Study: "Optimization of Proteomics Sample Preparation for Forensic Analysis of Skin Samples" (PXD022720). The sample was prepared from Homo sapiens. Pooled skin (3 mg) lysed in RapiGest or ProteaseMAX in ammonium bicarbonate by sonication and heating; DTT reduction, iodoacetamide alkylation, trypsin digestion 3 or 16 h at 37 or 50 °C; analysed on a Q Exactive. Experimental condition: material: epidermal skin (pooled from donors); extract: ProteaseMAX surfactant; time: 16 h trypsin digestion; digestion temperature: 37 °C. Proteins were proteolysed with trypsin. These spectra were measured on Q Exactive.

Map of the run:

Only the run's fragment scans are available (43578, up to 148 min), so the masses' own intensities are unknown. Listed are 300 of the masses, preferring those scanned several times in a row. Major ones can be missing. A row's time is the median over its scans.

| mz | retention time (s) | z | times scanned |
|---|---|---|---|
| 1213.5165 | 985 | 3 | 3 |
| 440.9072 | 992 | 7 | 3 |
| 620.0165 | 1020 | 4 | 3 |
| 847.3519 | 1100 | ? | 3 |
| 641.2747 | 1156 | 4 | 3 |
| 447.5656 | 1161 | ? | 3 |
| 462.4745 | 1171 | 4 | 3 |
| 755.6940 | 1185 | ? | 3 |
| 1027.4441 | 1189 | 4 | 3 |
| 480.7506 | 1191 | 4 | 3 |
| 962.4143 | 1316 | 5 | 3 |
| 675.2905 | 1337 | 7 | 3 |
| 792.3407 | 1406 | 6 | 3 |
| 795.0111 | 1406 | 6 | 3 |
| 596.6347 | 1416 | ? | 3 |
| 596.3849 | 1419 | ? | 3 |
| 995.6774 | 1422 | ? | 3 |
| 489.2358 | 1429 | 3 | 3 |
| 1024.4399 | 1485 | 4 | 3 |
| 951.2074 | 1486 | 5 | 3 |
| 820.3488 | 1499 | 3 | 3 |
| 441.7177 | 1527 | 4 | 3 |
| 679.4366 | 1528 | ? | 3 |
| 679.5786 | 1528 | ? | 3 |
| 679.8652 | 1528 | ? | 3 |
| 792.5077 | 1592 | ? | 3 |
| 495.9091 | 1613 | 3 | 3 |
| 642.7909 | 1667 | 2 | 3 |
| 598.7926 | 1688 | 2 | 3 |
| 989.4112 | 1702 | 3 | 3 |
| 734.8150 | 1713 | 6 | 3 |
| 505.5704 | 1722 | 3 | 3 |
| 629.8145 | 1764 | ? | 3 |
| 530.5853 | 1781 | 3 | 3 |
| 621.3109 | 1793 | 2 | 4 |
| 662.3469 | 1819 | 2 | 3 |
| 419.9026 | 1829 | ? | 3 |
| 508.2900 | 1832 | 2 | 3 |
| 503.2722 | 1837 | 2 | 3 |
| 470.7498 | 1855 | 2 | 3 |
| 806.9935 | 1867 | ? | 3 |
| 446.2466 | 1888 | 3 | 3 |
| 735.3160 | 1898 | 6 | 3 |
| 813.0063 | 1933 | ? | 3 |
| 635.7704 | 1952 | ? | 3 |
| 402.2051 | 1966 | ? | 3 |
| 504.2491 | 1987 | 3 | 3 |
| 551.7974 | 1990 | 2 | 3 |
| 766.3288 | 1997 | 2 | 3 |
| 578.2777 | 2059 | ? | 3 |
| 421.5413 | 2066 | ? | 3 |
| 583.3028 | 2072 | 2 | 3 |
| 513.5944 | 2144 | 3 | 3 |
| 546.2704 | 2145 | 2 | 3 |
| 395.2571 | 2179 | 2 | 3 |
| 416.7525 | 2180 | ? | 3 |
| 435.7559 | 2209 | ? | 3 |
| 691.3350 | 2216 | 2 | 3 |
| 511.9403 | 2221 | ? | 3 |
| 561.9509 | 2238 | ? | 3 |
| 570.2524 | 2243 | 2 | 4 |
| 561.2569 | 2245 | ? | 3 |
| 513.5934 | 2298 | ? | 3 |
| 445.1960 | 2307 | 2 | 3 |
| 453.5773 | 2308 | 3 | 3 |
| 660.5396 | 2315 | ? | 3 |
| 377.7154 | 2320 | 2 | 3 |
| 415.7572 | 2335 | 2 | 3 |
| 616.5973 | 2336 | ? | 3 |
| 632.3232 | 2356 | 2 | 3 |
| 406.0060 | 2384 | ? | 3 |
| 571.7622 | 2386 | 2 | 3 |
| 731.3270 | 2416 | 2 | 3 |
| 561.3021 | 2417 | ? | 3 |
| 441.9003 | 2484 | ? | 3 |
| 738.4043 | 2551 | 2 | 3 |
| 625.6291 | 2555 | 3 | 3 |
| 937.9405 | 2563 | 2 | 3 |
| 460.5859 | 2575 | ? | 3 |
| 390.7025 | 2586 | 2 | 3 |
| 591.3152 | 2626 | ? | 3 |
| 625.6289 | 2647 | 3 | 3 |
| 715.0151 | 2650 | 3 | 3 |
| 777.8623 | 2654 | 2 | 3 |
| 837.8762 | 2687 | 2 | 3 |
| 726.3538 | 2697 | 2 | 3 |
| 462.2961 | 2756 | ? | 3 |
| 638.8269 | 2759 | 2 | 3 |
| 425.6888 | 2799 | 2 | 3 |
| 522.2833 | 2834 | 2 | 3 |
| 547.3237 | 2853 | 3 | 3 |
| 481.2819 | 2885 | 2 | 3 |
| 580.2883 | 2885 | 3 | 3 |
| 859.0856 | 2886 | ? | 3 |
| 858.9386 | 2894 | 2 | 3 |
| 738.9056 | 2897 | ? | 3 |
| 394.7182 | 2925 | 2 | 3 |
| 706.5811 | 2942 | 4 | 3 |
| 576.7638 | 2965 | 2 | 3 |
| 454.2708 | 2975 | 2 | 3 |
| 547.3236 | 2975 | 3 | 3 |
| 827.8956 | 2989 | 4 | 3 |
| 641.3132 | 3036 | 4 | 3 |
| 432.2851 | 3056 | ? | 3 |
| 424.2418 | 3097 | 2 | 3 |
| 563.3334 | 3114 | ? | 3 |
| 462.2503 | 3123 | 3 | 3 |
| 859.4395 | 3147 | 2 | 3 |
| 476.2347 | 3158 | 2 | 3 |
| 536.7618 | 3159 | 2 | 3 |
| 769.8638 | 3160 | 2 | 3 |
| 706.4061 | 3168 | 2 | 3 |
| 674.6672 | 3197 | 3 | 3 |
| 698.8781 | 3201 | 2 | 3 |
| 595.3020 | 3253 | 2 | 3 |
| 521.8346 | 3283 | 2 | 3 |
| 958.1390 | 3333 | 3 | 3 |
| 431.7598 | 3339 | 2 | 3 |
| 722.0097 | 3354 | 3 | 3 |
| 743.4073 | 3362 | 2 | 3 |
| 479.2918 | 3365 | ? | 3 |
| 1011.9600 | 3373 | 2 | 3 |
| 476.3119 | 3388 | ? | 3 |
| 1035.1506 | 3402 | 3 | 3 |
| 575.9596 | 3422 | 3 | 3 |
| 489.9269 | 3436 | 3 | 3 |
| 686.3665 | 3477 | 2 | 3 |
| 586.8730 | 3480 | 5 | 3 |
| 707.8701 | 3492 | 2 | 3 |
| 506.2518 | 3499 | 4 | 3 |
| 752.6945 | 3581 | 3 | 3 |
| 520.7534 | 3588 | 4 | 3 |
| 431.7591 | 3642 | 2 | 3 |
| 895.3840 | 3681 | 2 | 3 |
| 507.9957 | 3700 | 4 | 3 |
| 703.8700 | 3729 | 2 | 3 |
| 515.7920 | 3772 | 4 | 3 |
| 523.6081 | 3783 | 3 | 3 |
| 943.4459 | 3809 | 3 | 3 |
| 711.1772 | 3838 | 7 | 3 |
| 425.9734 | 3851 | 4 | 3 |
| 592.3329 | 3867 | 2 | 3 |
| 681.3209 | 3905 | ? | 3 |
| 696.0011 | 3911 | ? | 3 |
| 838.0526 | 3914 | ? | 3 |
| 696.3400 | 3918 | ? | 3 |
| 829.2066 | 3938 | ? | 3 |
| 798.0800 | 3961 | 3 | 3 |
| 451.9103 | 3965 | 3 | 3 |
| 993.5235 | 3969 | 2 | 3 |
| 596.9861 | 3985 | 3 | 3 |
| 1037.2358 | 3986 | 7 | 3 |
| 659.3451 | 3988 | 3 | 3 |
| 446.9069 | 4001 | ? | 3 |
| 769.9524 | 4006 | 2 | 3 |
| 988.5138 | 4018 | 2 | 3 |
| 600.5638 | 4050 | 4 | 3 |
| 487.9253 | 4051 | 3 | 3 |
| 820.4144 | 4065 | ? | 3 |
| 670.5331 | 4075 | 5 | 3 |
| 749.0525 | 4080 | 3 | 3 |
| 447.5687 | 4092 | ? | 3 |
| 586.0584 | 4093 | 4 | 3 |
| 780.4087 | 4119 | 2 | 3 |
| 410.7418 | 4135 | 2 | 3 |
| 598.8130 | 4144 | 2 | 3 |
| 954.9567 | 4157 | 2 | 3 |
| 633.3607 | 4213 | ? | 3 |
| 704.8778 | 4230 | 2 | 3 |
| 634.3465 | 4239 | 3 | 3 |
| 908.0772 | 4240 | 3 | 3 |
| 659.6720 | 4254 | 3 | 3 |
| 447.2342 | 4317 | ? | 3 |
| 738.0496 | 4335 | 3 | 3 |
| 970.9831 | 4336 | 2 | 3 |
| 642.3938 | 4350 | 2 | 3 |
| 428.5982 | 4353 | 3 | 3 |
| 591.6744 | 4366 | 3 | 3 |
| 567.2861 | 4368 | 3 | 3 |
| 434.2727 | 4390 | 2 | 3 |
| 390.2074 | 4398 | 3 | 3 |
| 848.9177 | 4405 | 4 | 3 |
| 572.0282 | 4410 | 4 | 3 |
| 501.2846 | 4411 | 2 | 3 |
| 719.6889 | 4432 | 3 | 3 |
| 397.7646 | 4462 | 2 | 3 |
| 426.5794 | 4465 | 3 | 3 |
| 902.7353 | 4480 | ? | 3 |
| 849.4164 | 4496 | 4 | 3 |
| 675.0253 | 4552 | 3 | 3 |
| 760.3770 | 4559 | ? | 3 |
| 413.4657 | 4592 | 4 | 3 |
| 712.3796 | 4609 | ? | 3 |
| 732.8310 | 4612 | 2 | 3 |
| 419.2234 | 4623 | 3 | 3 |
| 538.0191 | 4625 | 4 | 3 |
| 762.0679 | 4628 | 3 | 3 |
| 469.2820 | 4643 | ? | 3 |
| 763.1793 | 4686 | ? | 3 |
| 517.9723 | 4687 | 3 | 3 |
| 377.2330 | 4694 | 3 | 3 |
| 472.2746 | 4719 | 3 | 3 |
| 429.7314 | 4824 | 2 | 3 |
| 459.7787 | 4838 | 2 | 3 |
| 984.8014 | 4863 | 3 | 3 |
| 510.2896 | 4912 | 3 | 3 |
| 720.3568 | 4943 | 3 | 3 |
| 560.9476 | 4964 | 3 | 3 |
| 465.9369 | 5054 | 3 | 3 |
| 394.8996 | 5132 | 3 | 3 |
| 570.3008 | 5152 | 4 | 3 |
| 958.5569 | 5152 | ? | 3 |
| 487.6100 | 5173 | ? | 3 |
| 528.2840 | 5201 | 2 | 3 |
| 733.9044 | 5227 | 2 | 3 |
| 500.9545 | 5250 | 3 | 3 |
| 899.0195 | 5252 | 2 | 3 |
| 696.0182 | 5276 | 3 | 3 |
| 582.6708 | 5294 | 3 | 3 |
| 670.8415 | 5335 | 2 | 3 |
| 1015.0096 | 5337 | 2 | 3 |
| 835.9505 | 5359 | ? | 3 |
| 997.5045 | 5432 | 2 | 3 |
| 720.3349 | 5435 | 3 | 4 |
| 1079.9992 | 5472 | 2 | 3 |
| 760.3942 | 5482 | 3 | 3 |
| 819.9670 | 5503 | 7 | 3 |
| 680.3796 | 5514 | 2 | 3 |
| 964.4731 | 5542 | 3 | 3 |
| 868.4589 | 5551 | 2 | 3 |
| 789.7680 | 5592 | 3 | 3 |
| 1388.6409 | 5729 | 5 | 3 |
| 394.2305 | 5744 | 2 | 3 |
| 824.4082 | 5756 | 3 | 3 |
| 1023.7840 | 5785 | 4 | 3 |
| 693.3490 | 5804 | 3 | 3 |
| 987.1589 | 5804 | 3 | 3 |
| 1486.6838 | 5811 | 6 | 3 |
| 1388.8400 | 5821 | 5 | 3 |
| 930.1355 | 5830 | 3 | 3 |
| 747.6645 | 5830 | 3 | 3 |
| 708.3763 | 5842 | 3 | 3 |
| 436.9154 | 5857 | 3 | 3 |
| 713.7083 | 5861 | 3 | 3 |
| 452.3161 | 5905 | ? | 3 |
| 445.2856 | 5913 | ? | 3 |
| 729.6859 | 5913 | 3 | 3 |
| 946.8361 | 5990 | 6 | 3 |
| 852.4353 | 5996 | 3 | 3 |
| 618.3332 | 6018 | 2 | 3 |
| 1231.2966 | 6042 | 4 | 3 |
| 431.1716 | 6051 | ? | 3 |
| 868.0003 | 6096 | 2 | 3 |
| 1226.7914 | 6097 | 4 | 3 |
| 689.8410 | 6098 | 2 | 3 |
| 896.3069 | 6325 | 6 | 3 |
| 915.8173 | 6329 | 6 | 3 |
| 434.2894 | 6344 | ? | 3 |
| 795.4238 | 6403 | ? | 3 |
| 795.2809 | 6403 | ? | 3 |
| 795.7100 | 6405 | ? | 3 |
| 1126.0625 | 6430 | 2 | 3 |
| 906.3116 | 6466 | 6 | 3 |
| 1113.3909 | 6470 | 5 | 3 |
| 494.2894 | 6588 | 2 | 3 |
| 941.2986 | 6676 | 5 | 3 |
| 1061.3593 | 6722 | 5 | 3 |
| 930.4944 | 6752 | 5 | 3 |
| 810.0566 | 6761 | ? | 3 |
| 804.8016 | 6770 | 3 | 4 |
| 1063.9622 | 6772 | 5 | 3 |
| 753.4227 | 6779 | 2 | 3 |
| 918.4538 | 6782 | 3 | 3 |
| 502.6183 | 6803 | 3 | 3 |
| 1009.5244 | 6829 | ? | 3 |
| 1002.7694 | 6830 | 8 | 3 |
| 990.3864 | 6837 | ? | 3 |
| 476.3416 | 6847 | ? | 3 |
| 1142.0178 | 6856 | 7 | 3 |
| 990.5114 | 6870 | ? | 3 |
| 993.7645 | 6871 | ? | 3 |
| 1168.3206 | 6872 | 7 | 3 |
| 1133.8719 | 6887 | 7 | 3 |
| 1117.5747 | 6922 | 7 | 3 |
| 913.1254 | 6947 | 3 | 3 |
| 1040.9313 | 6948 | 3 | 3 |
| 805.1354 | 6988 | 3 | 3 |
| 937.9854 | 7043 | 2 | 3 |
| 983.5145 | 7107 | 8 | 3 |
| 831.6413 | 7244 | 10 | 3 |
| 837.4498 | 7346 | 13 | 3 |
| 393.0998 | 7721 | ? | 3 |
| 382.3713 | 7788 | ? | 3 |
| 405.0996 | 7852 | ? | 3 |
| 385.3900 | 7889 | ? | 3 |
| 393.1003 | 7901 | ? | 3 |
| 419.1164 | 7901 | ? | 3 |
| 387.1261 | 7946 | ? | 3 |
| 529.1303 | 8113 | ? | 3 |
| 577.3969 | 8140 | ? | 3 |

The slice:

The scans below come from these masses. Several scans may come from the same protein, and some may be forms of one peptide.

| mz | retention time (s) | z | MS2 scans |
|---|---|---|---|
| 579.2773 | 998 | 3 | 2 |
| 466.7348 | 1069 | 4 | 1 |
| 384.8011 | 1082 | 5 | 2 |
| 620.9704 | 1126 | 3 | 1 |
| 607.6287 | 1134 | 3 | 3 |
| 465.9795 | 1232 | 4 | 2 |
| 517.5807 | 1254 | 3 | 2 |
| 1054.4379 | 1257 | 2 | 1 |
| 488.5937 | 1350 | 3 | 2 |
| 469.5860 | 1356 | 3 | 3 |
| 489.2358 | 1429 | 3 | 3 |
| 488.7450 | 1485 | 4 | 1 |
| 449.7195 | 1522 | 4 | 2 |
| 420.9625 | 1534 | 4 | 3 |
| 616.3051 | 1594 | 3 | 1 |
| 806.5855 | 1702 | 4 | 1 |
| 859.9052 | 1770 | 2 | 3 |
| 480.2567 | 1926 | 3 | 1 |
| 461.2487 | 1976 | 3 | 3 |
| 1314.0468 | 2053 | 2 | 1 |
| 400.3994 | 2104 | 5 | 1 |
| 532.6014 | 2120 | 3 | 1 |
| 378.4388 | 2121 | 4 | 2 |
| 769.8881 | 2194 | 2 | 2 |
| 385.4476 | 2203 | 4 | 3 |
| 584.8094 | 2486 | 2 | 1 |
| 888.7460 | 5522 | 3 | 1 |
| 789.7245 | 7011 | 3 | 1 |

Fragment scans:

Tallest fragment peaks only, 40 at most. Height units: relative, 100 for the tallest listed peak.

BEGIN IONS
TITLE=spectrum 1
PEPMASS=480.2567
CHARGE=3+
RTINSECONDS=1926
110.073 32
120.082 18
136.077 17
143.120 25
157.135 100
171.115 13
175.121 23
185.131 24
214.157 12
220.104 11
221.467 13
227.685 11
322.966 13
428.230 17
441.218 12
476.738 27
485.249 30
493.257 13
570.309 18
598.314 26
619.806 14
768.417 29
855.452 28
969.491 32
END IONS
Labelled peaks: 175.121 = y1 +R, 598.314 = y5, 768.417 = y7 +GI, 855.452 = y8 +S, 428.230 = y8^2, 969.491 = y9 +N, 485.249 = y9^2, 570.309 = y11^2 +GI, 185.131 = b2 +AL, 476.738 = y9-NH3^2, 157.135 = a2, 143.120 = internal GI-CO, 171.115 = internal GI, 110.073 = imm(H)
Leading candidate: ALDGINSGITH(+57.02)AGR
How sure: leaning, 70%
Runners-up: other (doubtful, 30%)
Source protein: Suprabasin (SBSN, Q6UWP8), if the peptide is right

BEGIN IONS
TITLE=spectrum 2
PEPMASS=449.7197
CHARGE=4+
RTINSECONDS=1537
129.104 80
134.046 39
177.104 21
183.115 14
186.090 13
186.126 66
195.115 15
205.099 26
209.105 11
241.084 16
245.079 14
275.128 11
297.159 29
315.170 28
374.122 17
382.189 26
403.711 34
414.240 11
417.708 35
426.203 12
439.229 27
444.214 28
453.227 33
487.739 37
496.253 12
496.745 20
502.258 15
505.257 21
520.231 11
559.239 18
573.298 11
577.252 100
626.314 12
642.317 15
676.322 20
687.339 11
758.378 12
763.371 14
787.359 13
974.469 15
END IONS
Labelled peaks: 134.046 = y1 +D, 520.231 = y4 +KEE, 577.252 = y5 +G, 676.322 = y6 +V, 205.099 = b2 +FG, 626.314 = b6, 763.371 = b7 +H, 382.189 = b7^2, 417.708 = b8^2 +A, 453.227 = b9^2 +A, 496.745 = b10^2 +S, 245.079 = y2-H2O, 374.122 = y3-H2O, 559.239 = y5-H2O, 787.359 = y7-NH3, 974.469 = b10-H2O, 487.739 = b10-H2O^2, 758.378 = b15-H2O^2, 177.104 = a2, 186.090 = internal GQ, 186.126 = internal GK, 209.105 = internal HA, 275.128 = internal HH, 297.159 = internal SQV-H2O, 315.170 = internal SQV, 414.240 = internal VGKE, 444.214 = internal GKEE
Leading candidate: FGQGVHHAASQVGKEED
How sure: confident, 99%
Source protein: Suprabasin (SBSN, Q6UWP8)

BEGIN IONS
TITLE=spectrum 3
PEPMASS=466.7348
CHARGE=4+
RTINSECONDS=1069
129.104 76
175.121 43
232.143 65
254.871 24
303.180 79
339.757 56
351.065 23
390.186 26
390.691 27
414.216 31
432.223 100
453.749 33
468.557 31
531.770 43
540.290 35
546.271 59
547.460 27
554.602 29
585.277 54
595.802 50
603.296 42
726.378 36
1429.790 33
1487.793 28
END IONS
Labelled peaks: 175.121 = y1 +R, 232.143 = y2 +G, 303.180 = y3 +A, 432.223 = y4 +E, 546.271 = y5 +N, 603.296 = y6 +G, 468.557 = y15^3, 726.378 = b7, 531.770 = b11^2, 595.802 = b12^2 +Q, 414.216 = y4-H2O, 585.277 = y6-H2O
Leading candidate: KFGQGAHHAAGQAGNEAGR
How sure: confident, 99%
Source protein: Suprabasin (SBSN, Q6UWP8)

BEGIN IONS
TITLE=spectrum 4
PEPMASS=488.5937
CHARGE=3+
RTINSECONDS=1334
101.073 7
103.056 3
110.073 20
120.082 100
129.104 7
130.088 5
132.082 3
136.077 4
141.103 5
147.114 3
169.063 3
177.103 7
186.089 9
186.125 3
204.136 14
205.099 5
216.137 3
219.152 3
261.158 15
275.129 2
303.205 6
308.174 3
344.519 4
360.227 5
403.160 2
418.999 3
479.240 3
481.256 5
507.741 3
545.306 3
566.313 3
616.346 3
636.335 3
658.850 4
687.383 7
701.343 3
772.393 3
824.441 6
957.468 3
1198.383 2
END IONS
Labelled peaks: no assignments
Leading candidate: unassigned

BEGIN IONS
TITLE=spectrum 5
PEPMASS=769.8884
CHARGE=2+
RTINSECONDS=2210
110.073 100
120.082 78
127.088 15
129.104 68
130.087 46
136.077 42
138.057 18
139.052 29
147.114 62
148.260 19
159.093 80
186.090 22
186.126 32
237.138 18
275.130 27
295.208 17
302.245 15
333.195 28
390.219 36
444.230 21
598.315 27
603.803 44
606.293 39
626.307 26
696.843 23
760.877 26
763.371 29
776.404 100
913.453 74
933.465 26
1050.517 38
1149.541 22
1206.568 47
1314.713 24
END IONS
Labelled peaks: 147.114 = y1 +K, 333.195 = y2 +W, 390.219 = y3 +G, 606.293 = y5 +SE, 776.404 = y7 +GL, 913.453 = y8 +H, 1050.517 = y9 +H, 603.803 = y11^2 +GV, 626.307 = b6, 763.371 = b7 +H, 933.465 = b9 +GL, 1149.541 = b11 +SE, 1206.568 = b12 +G, 129.104 = y1-H2O, 130.087 = y1-NH3, 598.315 = a6, 760.877 = prec-H2O^2, 186.090 = internal GQ, 237.138 = internal VH, 110.073 = imm(H), 120.082 = imm(F), 159.093 = imm(W)
Leading candidate: FGQGVHHGLSEGWK
How sure: confident, 99%
Source protein: Suprabasin (SBSN, Q6UWP8)

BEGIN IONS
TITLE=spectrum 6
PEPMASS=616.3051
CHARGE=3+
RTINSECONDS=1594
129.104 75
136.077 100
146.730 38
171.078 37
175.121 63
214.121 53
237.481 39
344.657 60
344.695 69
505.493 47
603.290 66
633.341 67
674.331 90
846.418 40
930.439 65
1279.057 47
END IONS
Labelled peaks: 175.121 = y1 +R, 603.290 = y6, 674.331 = y7 +A, 846.418 = b8
Leading candidate: KFGQGVDNAAGQAGNEAGR
How sure: fairly confident, 90%
Source protein: Suprabasin (SBSN, Q6UWP8)

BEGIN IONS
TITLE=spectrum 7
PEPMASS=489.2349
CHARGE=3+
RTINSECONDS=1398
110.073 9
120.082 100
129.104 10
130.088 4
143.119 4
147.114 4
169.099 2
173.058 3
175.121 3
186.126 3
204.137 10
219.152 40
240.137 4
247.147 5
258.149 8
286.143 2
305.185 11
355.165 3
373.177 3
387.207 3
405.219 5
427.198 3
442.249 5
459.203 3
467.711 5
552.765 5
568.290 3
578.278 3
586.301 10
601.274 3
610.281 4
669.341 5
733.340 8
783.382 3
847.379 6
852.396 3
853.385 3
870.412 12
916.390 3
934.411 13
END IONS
Labelled peaks: 147.114 = y1 +K, 204.137 = y2 +G, 305.185 = y3 +T, 442.249 = y4 +H, 586.301 = y6 +GS, 733.340 = y7 +M(+15.99), 847.379 = y8 +N, 934.411 = y9 +S, 467.711 = y9^2, 552.765 = y11^2 +GL, 610.281 = y12^2 +N(+0.98), 247.147 = b2 +VF, 129.104 = y1-H2O, 130.088 = y1-NH3, 186.126 = y2-H2O, 568.290 = y6-H2O, 669.341 = y7-CH4SO, 783.382 = y8-CH4SO, 870.412 = y9-CH4SO, 459.203 = y9-NH3^2, 578.278 = y12-CH4SO^2, 601.274 = y12-H2O^2, 219.152 = a2, 173.058 = internal N(+0.98)G, 240.137 = internal GLS-H2O, 258.149 = internal GLS, 286.143 = internal N(+0.98)GL, 373.177 = internal N(+0.98)GLS, 110.073 = imm(H), 120.082 = imm(F)
Leading candidate: VFN(+0.98)GLSNM(+15.99)GSHTGK
How sure: confident, 99%
Source protein: Suprabasin (SBSN, Q6UWP8)

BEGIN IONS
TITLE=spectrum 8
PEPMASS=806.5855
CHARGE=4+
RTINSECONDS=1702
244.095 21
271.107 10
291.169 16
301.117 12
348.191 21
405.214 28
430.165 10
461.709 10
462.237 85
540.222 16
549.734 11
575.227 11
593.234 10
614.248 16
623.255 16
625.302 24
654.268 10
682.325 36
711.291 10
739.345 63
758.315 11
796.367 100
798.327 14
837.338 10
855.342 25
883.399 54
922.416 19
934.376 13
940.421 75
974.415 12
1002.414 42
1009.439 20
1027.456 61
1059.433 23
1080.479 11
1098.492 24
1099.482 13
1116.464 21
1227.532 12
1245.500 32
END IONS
Labelled peaks: 291.169 = y3 +SGK, 348.191 = y4 +G, 405.214 = y5 +G, 462.237 = y6 +G, 625.302 = y7 +Y, 682.325 = y8 +G, 739.345 = y9 +G, 796.367 = y10 +G, 883.399 = y11 +S, 940.421 = y12 +G, 1027.456 = y13 +S, 1098.492 = y14 +A, 1227.532 = y15 +E, 540.222 = b7, 654.268 = b9 +GG, 711.291 = b10 +G, 798.327 = b11 +S, 855.342 = b12 +G, 1002.414 = b13 +F, 1059.433 = b14 +G, 1116.464 = b15 +G, 1245.500 = b16 +E, 623.255 = b16^2, 934.376 = b24^2, 922.416 = y12-H2O, 461.709 = y12-H2O^2, 1009.439 = y13-H2O, 1080.479 = y14-H2O, 837.338 = b12-H2O, 614.248 = b16-H2O^2, 974.415 = a13, 244.095 = internal GGE, 301.117 = internal GGGE
Leading candidate: GGSGGSHGGGSGFGGESGGSYGGGEEASGSGGGYGGGSGK
How sure: confident, 99%
Source protein: Keratin, type I cytoskeletal 9 (KRT9, P35527) (or a close relative)

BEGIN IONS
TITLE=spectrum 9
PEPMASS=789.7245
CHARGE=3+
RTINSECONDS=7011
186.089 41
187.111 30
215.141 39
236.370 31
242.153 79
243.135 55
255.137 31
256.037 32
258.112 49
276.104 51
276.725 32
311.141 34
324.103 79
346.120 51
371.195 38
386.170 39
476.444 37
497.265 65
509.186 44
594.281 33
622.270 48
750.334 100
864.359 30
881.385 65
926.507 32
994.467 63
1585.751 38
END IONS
Labelled peaks: 324.103 = b2 +YC(+57.02), 509.186 = b4 +GQ, 622.270 = b5 +L, 750.334 = b6 +Q, 881.385 = b7 +M, 994.467 = b8 +I, 215.141 = y2-H2O, 864.359 = b7-NH3, 346.120 = internal C(+57.02)GQ, 371.195 = internal IQE, 386.170 = internal QEQ
Leading candidate: YC(+57.02)GQLQMIQEQISNLEAQIT
How sure: fairly confident, 90%
Source protein: Keratin, type I cytoskeletal 9 (KRT9, P35527) (or a close relative)

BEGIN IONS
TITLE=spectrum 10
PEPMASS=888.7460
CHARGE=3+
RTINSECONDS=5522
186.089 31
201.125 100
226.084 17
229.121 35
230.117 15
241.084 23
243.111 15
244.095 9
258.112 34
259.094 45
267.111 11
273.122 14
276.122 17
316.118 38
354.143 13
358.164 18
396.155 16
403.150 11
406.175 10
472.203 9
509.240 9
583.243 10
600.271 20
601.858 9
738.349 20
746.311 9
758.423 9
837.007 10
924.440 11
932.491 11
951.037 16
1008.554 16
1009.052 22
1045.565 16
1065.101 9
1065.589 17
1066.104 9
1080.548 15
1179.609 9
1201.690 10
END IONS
Labelled peaks: 276.122 = y2 +QE, 229.121 = b2 +DI, 358.164 = b3 +E, 472.203 = b4 +N, 600.271 = b5 +Q, 258.112 = y2-H2O, 259.094 = y2-NH3, 316.118 = y3-NH3, 403.150 = y4-NH3, 583.243 = b5-NH3, 746.311 = b6-NH3, 201.125 = a2, 186.089 = internal GQ, 226.084 = internal EN-H2O, 230.117 = internal TQ, 243.111 = internal NQ, 244.095 = internal EN, 267.111 = internal EH, 273.122 = internal SGQ, 396.155 = internal EHE, 406.175 = internal NQY, 509.240 = internal IEHE
Leading candidate: DIENQYETQITQIEHEVSSSGQE
How sure: tentative, 60%
Runners-up: other (tentative, 40%)
Source protein: Keratin, type I cytoskeletal 9 (KRT9, P35527) (or a close relative), if the peptide is right

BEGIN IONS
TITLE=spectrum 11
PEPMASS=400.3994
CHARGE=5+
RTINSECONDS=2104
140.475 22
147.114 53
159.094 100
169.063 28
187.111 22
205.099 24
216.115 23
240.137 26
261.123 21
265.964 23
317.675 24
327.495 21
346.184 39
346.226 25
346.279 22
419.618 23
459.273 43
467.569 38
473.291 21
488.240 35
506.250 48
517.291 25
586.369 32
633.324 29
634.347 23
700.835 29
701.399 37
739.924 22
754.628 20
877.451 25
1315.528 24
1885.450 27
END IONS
Labelled peaks: 147.114 = y1 +K, 506.250 = y4 +ETE, 634.347 = y5 +K, 317.675 = y5^2, 877.451 = y7 +GW, 467.569 = y12^3, 205.099 = b2 +FG, 488.240 = y4-H2O, 159.094 = imm(W)
Leading candidate: FGQGAHHGLSEGWKETEK
How sure: fairly confident, 90%
Source protein: Suprabasin (SBSN, Q6UWP8)

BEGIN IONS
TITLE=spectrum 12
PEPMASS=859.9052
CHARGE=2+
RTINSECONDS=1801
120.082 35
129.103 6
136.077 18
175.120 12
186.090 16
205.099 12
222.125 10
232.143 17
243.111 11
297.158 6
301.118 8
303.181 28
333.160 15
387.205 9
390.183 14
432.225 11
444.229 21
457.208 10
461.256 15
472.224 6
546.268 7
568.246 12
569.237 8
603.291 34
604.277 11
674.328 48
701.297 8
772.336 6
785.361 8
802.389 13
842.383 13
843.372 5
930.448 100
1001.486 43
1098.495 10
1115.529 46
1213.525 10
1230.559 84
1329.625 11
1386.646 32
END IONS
Relative to scan 6, the neutral mass is about 128.10 Da lighter. The peaks in common include that scan's y1, y6 and y7.
Labelled peaks: 175.120 = y1 +R, 232.143 = y2 +G, 303.181 = y3 +A, 432.225 = y4 +E, 546.268 = y5 +N, 603.291 = y6 +G, 674.328 = y7 +A, 802.389 = y8 +Q, 930.448 = y10 +AG, 1001.486 = y11 +A, 1115.529 = y12 +N, 1230.559 = y13 +D, 1329.625 = y14 +V, 1386.646 = y15 +G, 205.099 = b2 +FG, 333.160 = b3 +Q, 390.183 = b4 +G, 604.277 = b6 +VD, 785.361 = y8-NH3, 1213.525 = y13-NH3, 472.224 = b5-NH3, 701.297 = b7-NH3, 772.336 = b8-NH3, 842.383 = b9-H2O, 843.372 = b9-NH3, 186.090 = internal GQ, 243.111 = internal GQG, 301.118 = internal DNA, 120.082 = imm(F)
Leading candidate: FGQGVDNAAGQAGNEAGR
How sure: confident, 99%
Source protein: Suprabasin (SBSN, Q6UWP8)

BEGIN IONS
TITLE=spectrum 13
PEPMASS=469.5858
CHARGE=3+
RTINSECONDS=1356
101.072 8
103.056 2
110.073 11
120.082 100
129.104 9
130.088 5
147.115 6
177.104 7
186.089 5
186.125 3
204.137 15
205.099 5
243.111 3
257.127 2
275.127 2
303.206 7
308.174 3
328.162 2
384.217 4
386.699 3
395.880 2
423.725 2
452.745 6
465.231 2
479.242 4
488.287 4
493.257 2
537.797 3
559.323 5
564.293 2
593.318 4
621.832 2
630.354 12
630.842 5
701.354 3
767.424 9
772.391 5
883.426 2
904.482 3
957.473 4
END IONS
Labelled peaks: 147.115 = y1 +K, 204.137 = y2 +G, 303.206 = y3 +V, 488.287 = y5 +GQ, 559.323 = y6 +A, 767.424 = y8 +HA, 384.217 = y8^2, 904.482 = y9 +H, 452.745 = y9^2, 537.797 = y11^2 +GI, 205.099 = b2 +FG, 129.104 = y1-H2O, 130.088 = y1-NH3, 186.125 = y2-H2O, 593.318 = y12-NH3^2, 621.832 = y13-NH3^2, 177.104 = a2, 186.089 = internal GQ, 243.111 = internal GQG, 257.127 = internal AGQ, 275.127 = internal HH, 308.174 = internal GIH, 328.162 = internal AAGQ, 101.072 = imm(Q), 110.073 = imm(H), 120.082 = imm(F)
Leading candidate: FGQGIHHAAGQVGK
How sure: confident, 99%
Source protein: Suprabasin (SBSN, Q6UWP8)

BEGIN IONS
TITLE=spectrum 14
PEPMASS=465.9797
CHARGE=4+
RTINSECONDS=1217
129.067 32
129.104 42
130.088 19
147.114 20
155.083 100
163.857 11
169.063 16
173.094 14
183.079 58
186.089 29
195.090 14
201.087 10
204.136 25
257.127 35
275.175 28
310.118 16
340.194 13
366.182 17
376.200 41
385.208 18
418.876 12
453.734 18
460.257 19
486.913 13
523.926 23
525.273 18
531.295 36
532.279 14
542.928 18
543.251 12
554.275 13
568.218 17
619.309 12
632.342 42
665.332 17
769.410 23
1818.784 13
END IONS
Labelled peaks: 147.114 = y1 +K, 204.136 = y2 +G, 275.175 = y3 +A, 460.257 = y5 +GQ, 531.295 = y6 +A, 632.342 = y7 +T, 769.410 = y8 +H, 385.208 = y8^2, 453.734 = y9^2 +H, 554.275 = y16^3, 201.087 = b2 +EA, 129.104 = y1-H2O, 130.088 = y1-NH3, 376.200 = y8-H2O^2, 183.079 = b2-H2O, 173.094 = a2, 129.067 = internal AG, 186.089 = internal GQ, 195.090 = internal GH, 257.127 = internal AGQ, 310.118 = internal GHD, 366.182 = internal HDI
Leading candidate: EAGQFGHDIHHTAGQAGK
How sure: confident, 99%
Source protein: Suprabasin (SBSN, Q6UWP8)

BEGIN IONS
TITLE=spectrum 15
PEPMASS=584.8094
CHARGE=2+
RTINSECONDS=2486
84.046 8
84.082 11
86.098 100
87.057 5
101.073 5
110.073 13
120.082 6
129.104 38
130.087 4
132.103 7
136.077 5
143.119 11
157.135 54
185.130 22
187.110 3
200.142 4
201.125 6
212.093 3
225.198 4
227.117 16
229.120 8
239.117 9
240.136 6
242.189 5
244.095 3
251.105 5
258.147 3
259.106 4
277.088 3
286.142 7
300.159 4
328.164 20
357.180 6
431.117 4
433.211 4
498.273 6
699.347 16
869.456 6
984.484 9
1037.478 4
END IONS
Labelled peaks: 227.117 = y2 +HA, 328.164 = y3 +T, 498.273 = y5 +GI, 699.347 = y7 +NS, 869.456 = y9 +GI, 984.484 = y10 +D, 185.130 = b2 +AL, 300.159 = b3 +D, 357.180 = b4 +G, 157.135 = a2, 201.125 = internal LD-CO, 229.120 = internal LD, 239.117 = internal TH, 240.136 = internal SGI-H2O, 258.147 = internal SGI, 259.106 = internal NSG, 286.142 = internal LDG, 86.098 = imm(L/I), 87.057 = imm(N), 110.073 = imm(H)
Leading candidate: ALDGINSGITHA
How sure: confident, 99%
Source protein: Suprabasin (SBSN, Q6UWP8)

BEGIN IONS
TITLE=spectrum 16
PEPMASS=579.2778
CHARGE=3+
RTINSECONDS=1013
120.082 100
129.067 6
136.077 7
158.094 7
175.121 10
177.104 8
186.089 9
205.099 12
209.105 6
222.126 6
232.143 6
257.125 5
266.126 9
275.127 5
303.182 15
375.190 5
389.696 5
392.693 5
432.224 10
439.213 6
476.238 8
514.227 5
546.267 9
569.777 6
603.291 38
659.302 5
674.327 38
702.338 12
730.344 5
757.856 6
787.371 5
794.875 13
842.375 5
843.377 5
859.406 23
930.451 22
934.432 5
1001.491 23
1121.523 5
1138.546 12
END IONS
Against scan 3, this peptide measures about 128.10 Da lighter. Recurring here: that scan's y1, y2, y3, y4, y5 and y6.
Labelled peaks: 175.121 = y1 +R, 232.143 = y2 +G, 303.182 = y3 +A, 432.224 = y4 +E, 546.267 = y5 +N, 603.291 = y6 +G, 674.327 = y7 +A, 859.406 = y9 +GQ, 930.451 = y10 +A, 1001.491 = y11 +A, 1138.546 = y12 +H, 569.777 = y12^2, 702.338 = y15^2 +GAH, 794.875 = y17^2 +GQ, 205.099 = b2 +FG, 439.213 = b9^2, 934.432 = b10 +G, 158.094 = y1-NH3, 392.693 = y8-H2O^2, 842.375 = y9-NH3, 1121.523 = y12-NH3, 757.856 = y16-NH3^2, 177.104 = a2, 129.067 = internal GA, 186.089 = internal GQ, 209.105 = internal AH, 257.125 = internal QGA, 266.126 = internal GAH, 275.127 = internal HH, 120.082 = imm(F), 843.377 = y9-NH3 M+1
Leading candidate: FGQGAHHAAGQAGNEAGR
How sure: confident, 99%
Source protein: Suprabasin (SBSN, Q6UWP8)

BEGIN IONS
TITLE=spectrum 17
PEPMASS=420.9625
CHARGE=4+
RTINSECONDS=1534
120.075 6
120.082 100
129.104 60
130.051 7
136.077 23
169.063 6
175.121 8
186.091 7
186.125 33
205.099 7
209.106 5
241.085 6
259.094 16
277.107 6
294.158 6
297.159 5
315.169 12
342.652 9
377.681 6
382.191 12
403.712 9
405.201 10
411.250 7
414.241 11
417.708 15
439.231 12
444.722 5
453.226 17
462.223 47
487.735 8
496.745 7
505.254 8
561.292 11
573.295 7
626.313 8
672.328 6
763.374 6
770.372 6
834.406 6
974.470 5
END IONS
Relative to scan 2, the neutral mass is about 115.03 Da lighter. Shared peaks include that scan's b2, b6, b7, b7^2, b8^2, b9^2 and b10^2. Shifted by that mass: scan 2's y4 to 405.201 (y3 here), y5 to 462.223 (y4 here), y6 to 561.292 (y5 here).
Labelled peaks: 277.107 = y2 +EE, 405.201 = y3 +K, 462.223 = y4 +G, 561.292 = y5 +V, 205.099 = b2 +FG, 626.313 = b6, 763.374 = b7 +H, 382.191 = b7^2, 834.406 = b8 +A, 417.708 = b8^2, 453.226 = b9^2 +A, 496.745 = b10^2 +S, 130.051 = y1-H2O, 259.094 = y2-H2O, 672.328 = y6-NH3, 444.722 = b9-NH3^2, 974.470 = b10-H2O, 487.735 = b10-H2O^2, 186.091 = internal GQ, 186.125 = internal GK, 209.106 = internal HA, 294.158 = internal GVH, 297.159 = internal SQV-H2O, 315.169 = internal SQV, 414.241 = internal VGKE, 120.082 = imm(F)
Leading candidate: FGQGVHHAASQVGKEE
How sure: confident, 99%
Source protein: Suprabasin (SBSN, Q6UWP8)

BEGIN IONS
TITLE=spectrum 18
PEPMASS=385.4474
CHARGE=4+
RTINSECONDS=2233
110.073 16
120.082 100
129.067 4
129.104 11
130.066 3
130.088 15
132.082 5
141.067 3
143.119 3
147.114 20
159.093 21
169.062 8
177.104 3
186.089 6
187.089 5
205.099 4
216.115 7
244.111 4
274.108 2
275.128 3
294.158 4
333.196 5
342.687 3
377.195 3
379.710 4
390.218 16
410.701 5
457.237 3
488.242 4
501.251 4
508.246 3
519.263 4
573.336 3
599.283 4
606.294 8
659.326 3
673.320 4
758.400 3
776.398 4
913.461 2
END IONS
The same neutral mass as scan 5, in a different charge state and at about the same time. Recurring here: that scan's y1, y2, y3, y5, y7 and y8.
Labelled peaks: 147.114 = y1 +K, 333.196 = y2 +W, 390.218 = y3 +G, 519.263 = y4 +E, 606.294 = y5 +S, 776.398 = y7 +GL, 913.461 = y8 +H, 457.237 = y8^2, 205.099 = b2 +FG, 410.701 = b8^2, 129.104 = y1-H2O, 130.088 = y1-NH3, 501.251 = y4-H2O, 659.326 = y12-NH3^2, 187.089 = b2-H2O, 177.104 = a2, 186.089 = internal GQ, 216.115 = internal GW-CO, 244.111 = internal GW, 274.108 = internal SEG, 275.128 = internal HH, 294.158 = internal GVH, 110.073 = imm(H), 120.082 = imm(F), 159.093 = imm(W)
Leading candidate: FGQGVHHGLSEGWK
How sure: confident, 99%
Source protein: Suprabasin (SBSN, Q6UWP8)

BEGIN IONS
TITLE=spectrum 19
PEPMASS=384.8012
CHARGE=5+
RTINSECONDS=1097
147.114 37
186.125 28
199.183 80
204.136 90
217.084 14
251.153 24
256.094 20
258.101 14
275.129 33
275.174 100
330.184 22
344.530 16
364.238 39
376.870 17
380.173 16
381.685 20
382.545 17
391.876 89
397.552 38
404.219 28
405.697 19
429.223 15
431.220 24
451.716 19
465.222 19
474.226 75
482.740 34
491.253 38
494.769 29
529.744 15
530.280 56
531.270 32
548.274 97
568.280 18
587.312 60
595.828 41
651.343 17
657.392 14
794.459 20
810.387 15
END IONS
Labelled peaks: 147.114 = y1 +K, 204.136 = y2 +G, 275.174 = y3 +A, 404.219 = y4 +E, 491.253 = y5 +S, 548.274 = y6 +G, 364.238 = b3 +LIH, 251.153 = b4^2 +H, 657.392 = b6 +GV, 494.769 = b9^2 +HHG, 330.184 = b9^3, 587.312 = b11^2 +AN, 391.876 = b11^3, 651.343 = b12^2 +Q, 186.125 = y2-H2O, 474.226 = y5-NH3, 199.183 = a2, 217.084 = internal SE, 275.129 = internal HH, 380.173 = internal HGAN, 431.220 = internal HHGV
Leading candidate: LIHHGVHHGANQAGSEAGK
How sure: confident, 99%
Source protein: Suprabasin (SBSN, Q6UWP8)

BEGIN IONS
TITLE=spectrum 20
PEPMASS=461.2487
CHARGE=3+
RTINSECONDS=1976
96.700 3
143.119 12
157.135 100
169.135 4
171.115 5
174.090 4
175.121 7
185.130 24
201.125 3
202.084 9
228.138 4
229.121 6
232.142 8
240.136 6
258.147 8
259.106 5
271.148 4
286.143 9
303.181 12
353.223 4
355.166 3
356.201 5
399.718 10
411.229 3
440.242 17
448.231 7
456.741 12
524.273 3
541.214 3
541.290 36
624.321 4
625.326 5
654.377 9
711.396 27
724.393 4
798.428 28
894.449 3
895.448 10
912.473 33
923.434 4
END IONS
Relative to scan 15, this peptide measures about 213.12 Da heavier. Recurring here: scan 15's b2. Moved by the same mass: that scan's y2 to 440.242 (y4 here), y3 to 541.290 (y5 here), y5 to 711.396 (y7 here), y7 to 912.473 (y9 here).
Labelled peaks: 175.121 = y1 +R, 232.142 = y2 +G, 303.181 = y3 +A, 440.242 = y4 +H, 541.290 = y5 +T, 271.148 = y5^2, 654.377 = y6 +I, 711.396 = y7 +G, 356.201 = y7^2, 798.428 = y8 +S, 399.718 = y8^2, 912.473 = y9 +N, 456.741 = y9^2, 185.130 = b2 +AL, 895.448 = y9-NH3, 448.231 = y9-NH3^2, 157.135 = a2, 143.119 = internal GI-CO, 171.115 = internal GI, 174.090 = internal NS-CO, 201.125 = internal LD-CO, 202.084 = internal NS, 228.138 = internal IN, 229.121 = internal LD, 240.136 = internal SGI-H2O, 258.147 = internal SGI, 259.106 = internal NSG, 286.143 = internal LDG
Leading candidate: ALDGINSGITHAGR
How sure: confident, 99%
Source protein: Suprabasin (SBSN, Q6UWP8)

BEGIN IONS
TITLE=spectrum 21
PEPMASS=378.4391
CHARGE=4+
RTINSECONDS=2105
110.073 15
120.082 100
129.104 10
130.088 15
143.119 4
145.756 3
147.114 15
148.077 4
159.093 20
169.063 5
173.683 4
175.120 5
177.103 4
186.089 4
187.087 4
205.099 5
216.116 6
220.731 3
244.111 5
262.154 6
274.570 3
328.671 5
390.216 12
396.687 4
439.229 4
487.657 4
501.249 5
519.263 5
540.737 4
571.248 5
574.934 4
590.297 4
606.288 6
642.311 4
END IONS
Relative to scan 11, the neutral mass is about 487.23 Da lighter. Recurring here: that scan's b2 and y1. Moved by the same mass: that scan's y7 to 390.216 (y3 here).
Labelled peaks: 147.114 = y1 +K, 390.216 = y3 +GW, 519.263 = y4 +E, 606.288 = y5 +S, 205.099 = b2 +FG, 396.687 = b8^2, 129.104 = y1-H2O, 130.088 = y1-NH3, 501.249 = y4-H2O, 187.087 = b2-H2O, 177.103 = a2, 186.089 = internal GQ, 216.116 = internal GW-CO, 244.111 = internal GW, 110.073 = imm(H), 120.082 = imm(F), 159.093 = imm(W)
Leading candidate: FGQGAHHGLSEGWK
How sure: fairly confident, 90%
Source protein: Suprabasin (SBSN, Q6UWP8)

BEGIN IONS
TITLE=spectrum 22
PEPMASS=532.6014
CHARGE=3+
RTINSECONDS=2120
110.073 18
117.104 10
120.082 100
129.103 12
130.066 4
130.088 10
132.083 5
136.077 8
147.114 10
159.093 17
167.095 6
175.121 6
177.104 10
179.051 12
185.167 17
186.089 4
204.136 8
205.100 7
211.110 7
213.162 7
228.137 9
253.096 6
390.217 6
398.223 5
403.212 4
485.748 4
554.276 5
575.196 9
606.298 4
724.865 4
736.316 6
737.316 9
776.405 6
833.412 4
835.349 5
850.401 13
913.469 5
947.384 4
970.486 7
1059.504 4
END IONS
Against scan 5, this peptide measures about 57.02 Da heavier. Shared peaks include scan 5's y1, y3, y5 and y7. Shifted by that mass: that scan's y8 to 970.486.
Labelled peaks: 147.114 = y1 +K, 390.217 = y3 +GW, 606.298 = y5 +SE, 776.405 = y7 +GL, 970.486 = y8 +H(+57.02), 485.748 = y8^2, 554.276 = y9^2 +H, 724.865 = y13^2, 205.100 = b2 +FG, 129.103 = y1-H2O, 130.088 = y1-NH3, 177.104 = a2, 186.089 = internal GQ, 110.073 = imm(H), 120.082 = imm(F), 159.093 = imm(W)
Leading candidate: FGQGVHH(+57.02)GLSEGWK
How sure: leaning, 65%
Runners-up: other (doubtful, 35%)
Source protein: Suprabasin (SBSN, Q6UWP8), if the peptide is right

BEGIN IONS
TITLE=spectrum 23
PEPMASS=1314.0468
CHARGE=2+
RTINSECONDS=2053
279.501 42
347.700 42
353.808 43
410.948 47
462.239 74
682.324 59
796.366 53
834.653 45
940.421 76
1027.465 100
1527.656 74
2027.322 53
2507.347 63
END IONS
Relative to scan 8, the neutral mass is about 596.23 Da lighter. Recurring here: that scan's y6, y8, y10, y12 and y13.
Labelled peaks: 462.239 = y6, 682.324 = y8 +GY, 796.366 = y10 +GG, 940.421 = y12 +GS, 1027.465 = y13 +S, 1527.656 = y19
Leading candidate: GGSGFGGESGGSYGGGEEASGSGGGYGGGSGK
How sure: tentative, 60%
Runners-up: other (tentative, 40%)
Source protein: Keratin, type I cytoskeletal 9 (KRT9, P35527) (or a close relative), if the peptide is right

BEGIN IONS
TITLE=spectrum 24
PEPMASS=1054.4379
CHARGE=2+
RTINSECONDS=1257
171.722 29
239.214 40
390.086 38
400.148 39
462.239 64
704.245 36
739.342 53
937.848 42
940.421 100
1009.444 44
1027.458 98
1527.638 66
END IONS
Relative to scan 8, this peptide measures about 1115.45 Da lighter. The peaks in common include that scan's y6, y9, y12 and y13.
Labelled peaks: 462.239 = y6, 739.342 = y9 +GGY, 940.421 = y12 +GSG, 1027.458 = y13 +S, 1527.638 = y19, 1009.444 = y13-H2O, 400.148 = b5-H2O
Leading candidate: ESGGSYGGGEEASGSGGGYGGGSGK
How sure: tentative, 60%
Runners-up: other (tentative, 40%)
Source protein: Keratin, type I cytoskeletal 9 (KRT9, P35527) (or a close relative), if the peptide is right

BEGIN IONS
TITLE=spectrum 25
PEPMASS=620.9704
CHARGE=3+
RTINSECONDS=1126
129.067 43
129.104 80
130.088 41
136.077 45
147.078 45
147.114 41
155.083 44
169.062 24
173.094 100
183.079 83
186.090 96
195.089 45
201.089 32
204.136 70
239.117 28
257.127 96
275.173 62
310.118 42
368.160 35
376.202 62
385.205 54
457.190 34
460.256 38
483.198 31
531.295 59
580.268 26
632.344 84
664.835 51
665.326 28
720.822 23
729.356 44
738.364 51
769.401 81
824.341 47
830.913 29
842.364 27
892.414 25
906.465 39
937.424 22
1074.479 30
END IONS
Same neutral mass as scan 14, at another charge, but 2 min earlier. The peaks in common include scan 14's y1, y2, y3, y5, y6, y7, y8 and y8^2.
Labelled peaks: 147.114 = y1 +K, 204.136 = y2 +G, 275.173 = y3 +A, 460.256 = y5 +GQ, 531.295 = y6 +A, 632.344 = y7 +T, 769.401 = y8 +H, 385.205 = y8^2, 906.465 = y9 +H, 664.835 = y13^2, 738.364 = y14^2 +F, 830.913 = y16^2 +GQ, 201.089 = b2 +EA, 129.104 = y1-H2O, 130.088 = y1-NH3, 376.202 = y8-H2O^2, 729.356 = y14-H2O^2, 183.079 = b2-H2O, 368.160 = b4-H2O, 824.341 = b8-H2O, 937.424 = b9-H2O, 1074.479 = b10-H2O, 720.822 = b14-H2O^2, 173.094 = a2, 129.067 = internal AG, 186.090 = internal GQ, 195.089 = internal GH, 239.117 = internal HT, 257.127 = internal AGQ, 310.118 = internal GHD, 457.190 = internal FGHD
Leading candidate: EAGQFGHDIHHTAGQAGK
How sure: confident, 99%
Source protein: Suprabasin (SBSN, Q6UWP8)

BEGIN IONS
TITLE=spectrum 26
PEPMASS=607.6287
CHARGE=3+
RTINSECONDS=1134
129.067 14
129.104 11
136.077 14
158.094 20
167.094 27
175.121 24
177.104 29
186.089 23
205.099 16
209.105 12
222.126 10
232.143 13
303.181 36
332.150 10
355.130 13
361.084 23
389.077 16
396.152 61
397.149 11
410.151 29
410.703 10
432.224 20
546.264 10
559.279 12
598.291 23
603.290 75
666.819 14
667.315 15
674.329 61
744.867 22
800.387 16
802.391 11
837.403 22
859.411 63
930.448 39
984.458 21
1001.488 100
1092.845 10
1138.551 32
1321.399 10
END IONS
Labelled peaks: 175.121 = y1 +R, 232.143 = y2 +G, 303.181 = y3 +A, 432.224 = y4 +E, 546.264 = y5 +N, 603.290 = y6 +G, 674.329 = y7 +A, 802.391 = y8 +Q, 859.411 = y9 +G, 930.448 = y10 +A, 1001.488 = y11 +A, 598.291 = y12^2 +H(+57.02), 666.819 = y13^2 +H, 744.867 = y15^2 +GV, 837.403 = y17^2 +GQ, 205.099 = b2 +FG, 410.703 = b7^2, 158.094 = y1-NH3, 984.458 = y11-NH3, 800.387 = y16-NH3^2, 177.104 = a2, 129.067 = internal AG, 186.089 = internal GQ, 332.150 = internal HH(+57.02), 667.315 = y13^2 M+1
Leading candidate: FGQGVHH(+57.02)AAGQAGNEAGR
How sure: tentative, 40%
Runners-up: FGQGVH(+57.02)HAAGQAGNEAGR (doubtful, 35%); other (doubtful, 25%)
The site of the modification is ambiguous.
Source protein: Suprabasin (SBSN, Q6UWP8), if the peptide is right

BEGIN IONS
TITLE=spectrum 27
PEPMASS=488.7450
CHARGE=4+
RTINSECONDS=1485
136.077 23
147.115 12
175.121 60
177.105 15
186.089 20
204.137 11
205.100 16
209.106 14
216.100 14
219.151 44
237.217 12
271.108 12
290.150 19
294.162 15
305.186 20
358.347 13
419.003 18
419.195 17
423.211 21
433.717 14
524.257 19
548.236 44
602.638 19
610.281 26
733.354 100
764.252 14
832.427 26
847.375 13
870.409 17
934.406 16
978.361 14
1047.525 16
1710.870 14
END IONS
Compared with scan 2, this peptide measures about 156.10 Da heavier. Shared peaks include that scan's b2. Moved by the same mass: that scan's y1 to 290.150 (y2 here), y5 to 733.354 (y6 here), y6 to 832.427 (y7 here).
Labelled peaks: 175.121 = y1 +R, 290.150 = y2 +D, 419.195 = y3 +E, 548.236 = y4 +E, 733.354 = y6 +GK, 832.427 = y7 +V, 1047.525 = y9 +SQ, 524.257 = y9^2, 205.100 = b2 +FG, 177.105 = a2, 186.089 = internal GQ, 209.106 = internal HA, 216.100 = internal SQ, 294.162 = internal GVH
Leading candidate: FGQGVHHAASQVGKEEDR
How sure: fairly confident, 90%
Source protein: Suprabasin (SBSN, Q6UWP8)

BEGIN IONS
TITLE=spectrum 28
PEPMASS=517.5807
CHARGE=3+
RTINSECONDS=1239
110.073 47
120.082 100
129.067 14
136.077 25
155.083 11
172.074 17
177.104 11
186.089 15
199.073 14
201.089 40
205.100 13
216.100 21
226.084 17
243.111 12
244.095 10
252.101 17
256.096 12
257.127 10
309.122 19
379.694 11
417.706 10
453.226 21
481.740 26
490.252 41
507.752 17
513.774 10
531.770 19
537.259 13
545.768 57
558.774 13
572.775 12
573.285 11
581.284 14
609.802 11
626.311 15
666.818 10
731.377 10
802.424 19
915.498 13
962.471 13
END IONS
Labelled peaks: 205.100 = b2 +FG, 626.311 = b6, 417.706 = b8^2 +HA, 453.226 = b9^2 +A, 962.471 = b10 +G, 481.740 = b10^2, 545.768 = b11^2 +Q, 581.284 = b12^2 +A, 609.802 = b13^2 +G, 666.818 = b14^2 +N, 201.089 = y2-H2O, 537.259 = b11-NH3^2, 572.775 = b12-NH3^2, 177.104 = a2, 129.067 = internal AG, 172.074 = internal GN, 186.089 = internal GQ, 216.100 = internal NE-CO, 226.084 = internal NE-H2O, 243.111 = internal GQG, 244.095 = internal NE, 257.127 = internal AGQ, 110.073 = imm(H), 120.082 = imm(F)
Leading candidate: FGQGVHHAAGQAGNEA
How sure: confident, 99%
Source protein: Suprabasin (SBSN, Q6UWP8)

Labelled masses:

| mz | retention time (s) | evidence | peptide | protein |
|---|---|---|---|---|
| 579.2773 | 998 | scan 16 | FGQGAHHAAGQAGNEAGR | SBSN |
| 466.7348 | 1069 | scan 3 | KFGQGAHHAAGQAGNEAGR | SBSN |
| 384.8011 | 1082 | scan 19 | LIHHGVHHGANQAGSEAGK | SBSN |
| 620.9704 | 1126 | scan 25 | EAGQFGHDIHHTAGQAGK | SBSN |
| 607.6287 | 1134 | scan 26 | FGQGVHH(+57.02)AAGQAGNEAGR (only a guess) | SBSN, if the peptide is right |
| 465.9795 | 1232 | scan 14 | EAGQFGHDIHHTAGQAGK | SBSN |
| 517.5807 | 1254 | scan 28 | FGQGVHHAAGQAGNEA | SBSN |
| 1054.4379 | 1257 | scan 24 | ESGGSYGGGEEASGSGGGYGGGSGK (uncertain) | KRT9 (or a close relative), if the peptide is right |
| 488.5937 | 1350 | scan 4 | unknown | - |
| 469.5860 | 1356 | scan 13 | FGQGIHHAAGQVGK | SBSN |
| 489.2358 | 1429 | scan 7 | VFN(+0.98)GLSNM(+15.99)GSHTGK | SBSN |
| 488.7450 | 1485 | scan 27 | FGQGVHHAASQVGKEEDR | SBSN |
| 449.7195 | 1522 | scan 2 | FGQGVHHAASQVGKEED | SBSN |
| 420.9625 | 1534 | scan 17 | FGQGVHHAASQVGKEE | SBSN |
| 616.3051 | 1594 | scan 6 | KFGQGVDNAAGQAGNEAGR | SBSN |
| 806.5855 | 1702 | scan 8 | GGSGGSHGGGSGFGGESGGSYGGGEEASGSGGGYGGGSGK | KRT9 (or a close relative) |
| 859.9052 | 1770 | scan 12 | FGQGVDNAAGQAGNEAGR | SBSN |
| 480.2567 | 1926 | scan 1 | ALDGINSGITH(+57.02)AGR (uncertain) | SBSN, if the peptide is right |
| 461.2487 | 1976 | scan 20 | ALDGINSGITHAGR | SBSN |
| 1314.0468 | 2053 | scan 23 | GGSGFGGESGGSYGGGEEASGSGGGYGGGSGK (uncertain) | KRT9 (or a close relative), if the peptide is right |
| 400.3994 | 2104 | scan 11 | FGQGAHHGLSEGWKETEK | SBSN |
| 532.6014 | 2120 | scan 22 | FGQGVHH(+57.02)GLSEGWK (uncertain) | SBSN, if the peptide is right |
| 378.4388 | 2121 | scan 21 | FGQGAHHGLSEGWK | SBSN |
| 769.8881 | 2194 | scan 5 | FGQGVHHGLSEGWK | SBSN |
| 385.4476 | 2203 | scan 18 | FGQGVHHGLSEGWK | SBSN |
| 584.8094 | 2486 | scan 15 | ALDGINSGITHA | SBSN |
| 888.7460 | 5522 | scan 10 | DIENQYETQITQIEHEVSSSGQE (uncertain) | KRT9 (or a close relative), if the peptide is right |
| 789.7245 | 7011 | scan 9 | YC(+57.02)GQLQMIQEQISNLEAQIT | KRT9 (or a close relative) |

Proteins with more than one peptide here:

- Scans 2, 3, 5, 6, 7, 11, 12, 13, 14, 15, 16, 17, 18, 19, 20, 21, 25, 27 and 28: 17 peptides of Suprabasin (SBSN, Q6UWP8). These scans cover residues 50-63, 68-81, 133-185, 206-237, 241-273, 386-403 and 418-435 of its 590 residues. Scans 1, 22 and 26 may belong here too.
- Scans 8 and 9: 2 peptides of Keratin, type I cytoskeletal 9 (KRT9, P35527). These scans cover residues 405-424 and 580-619 of its 623 residues. Scans 10, 23 and 24 may belong here too.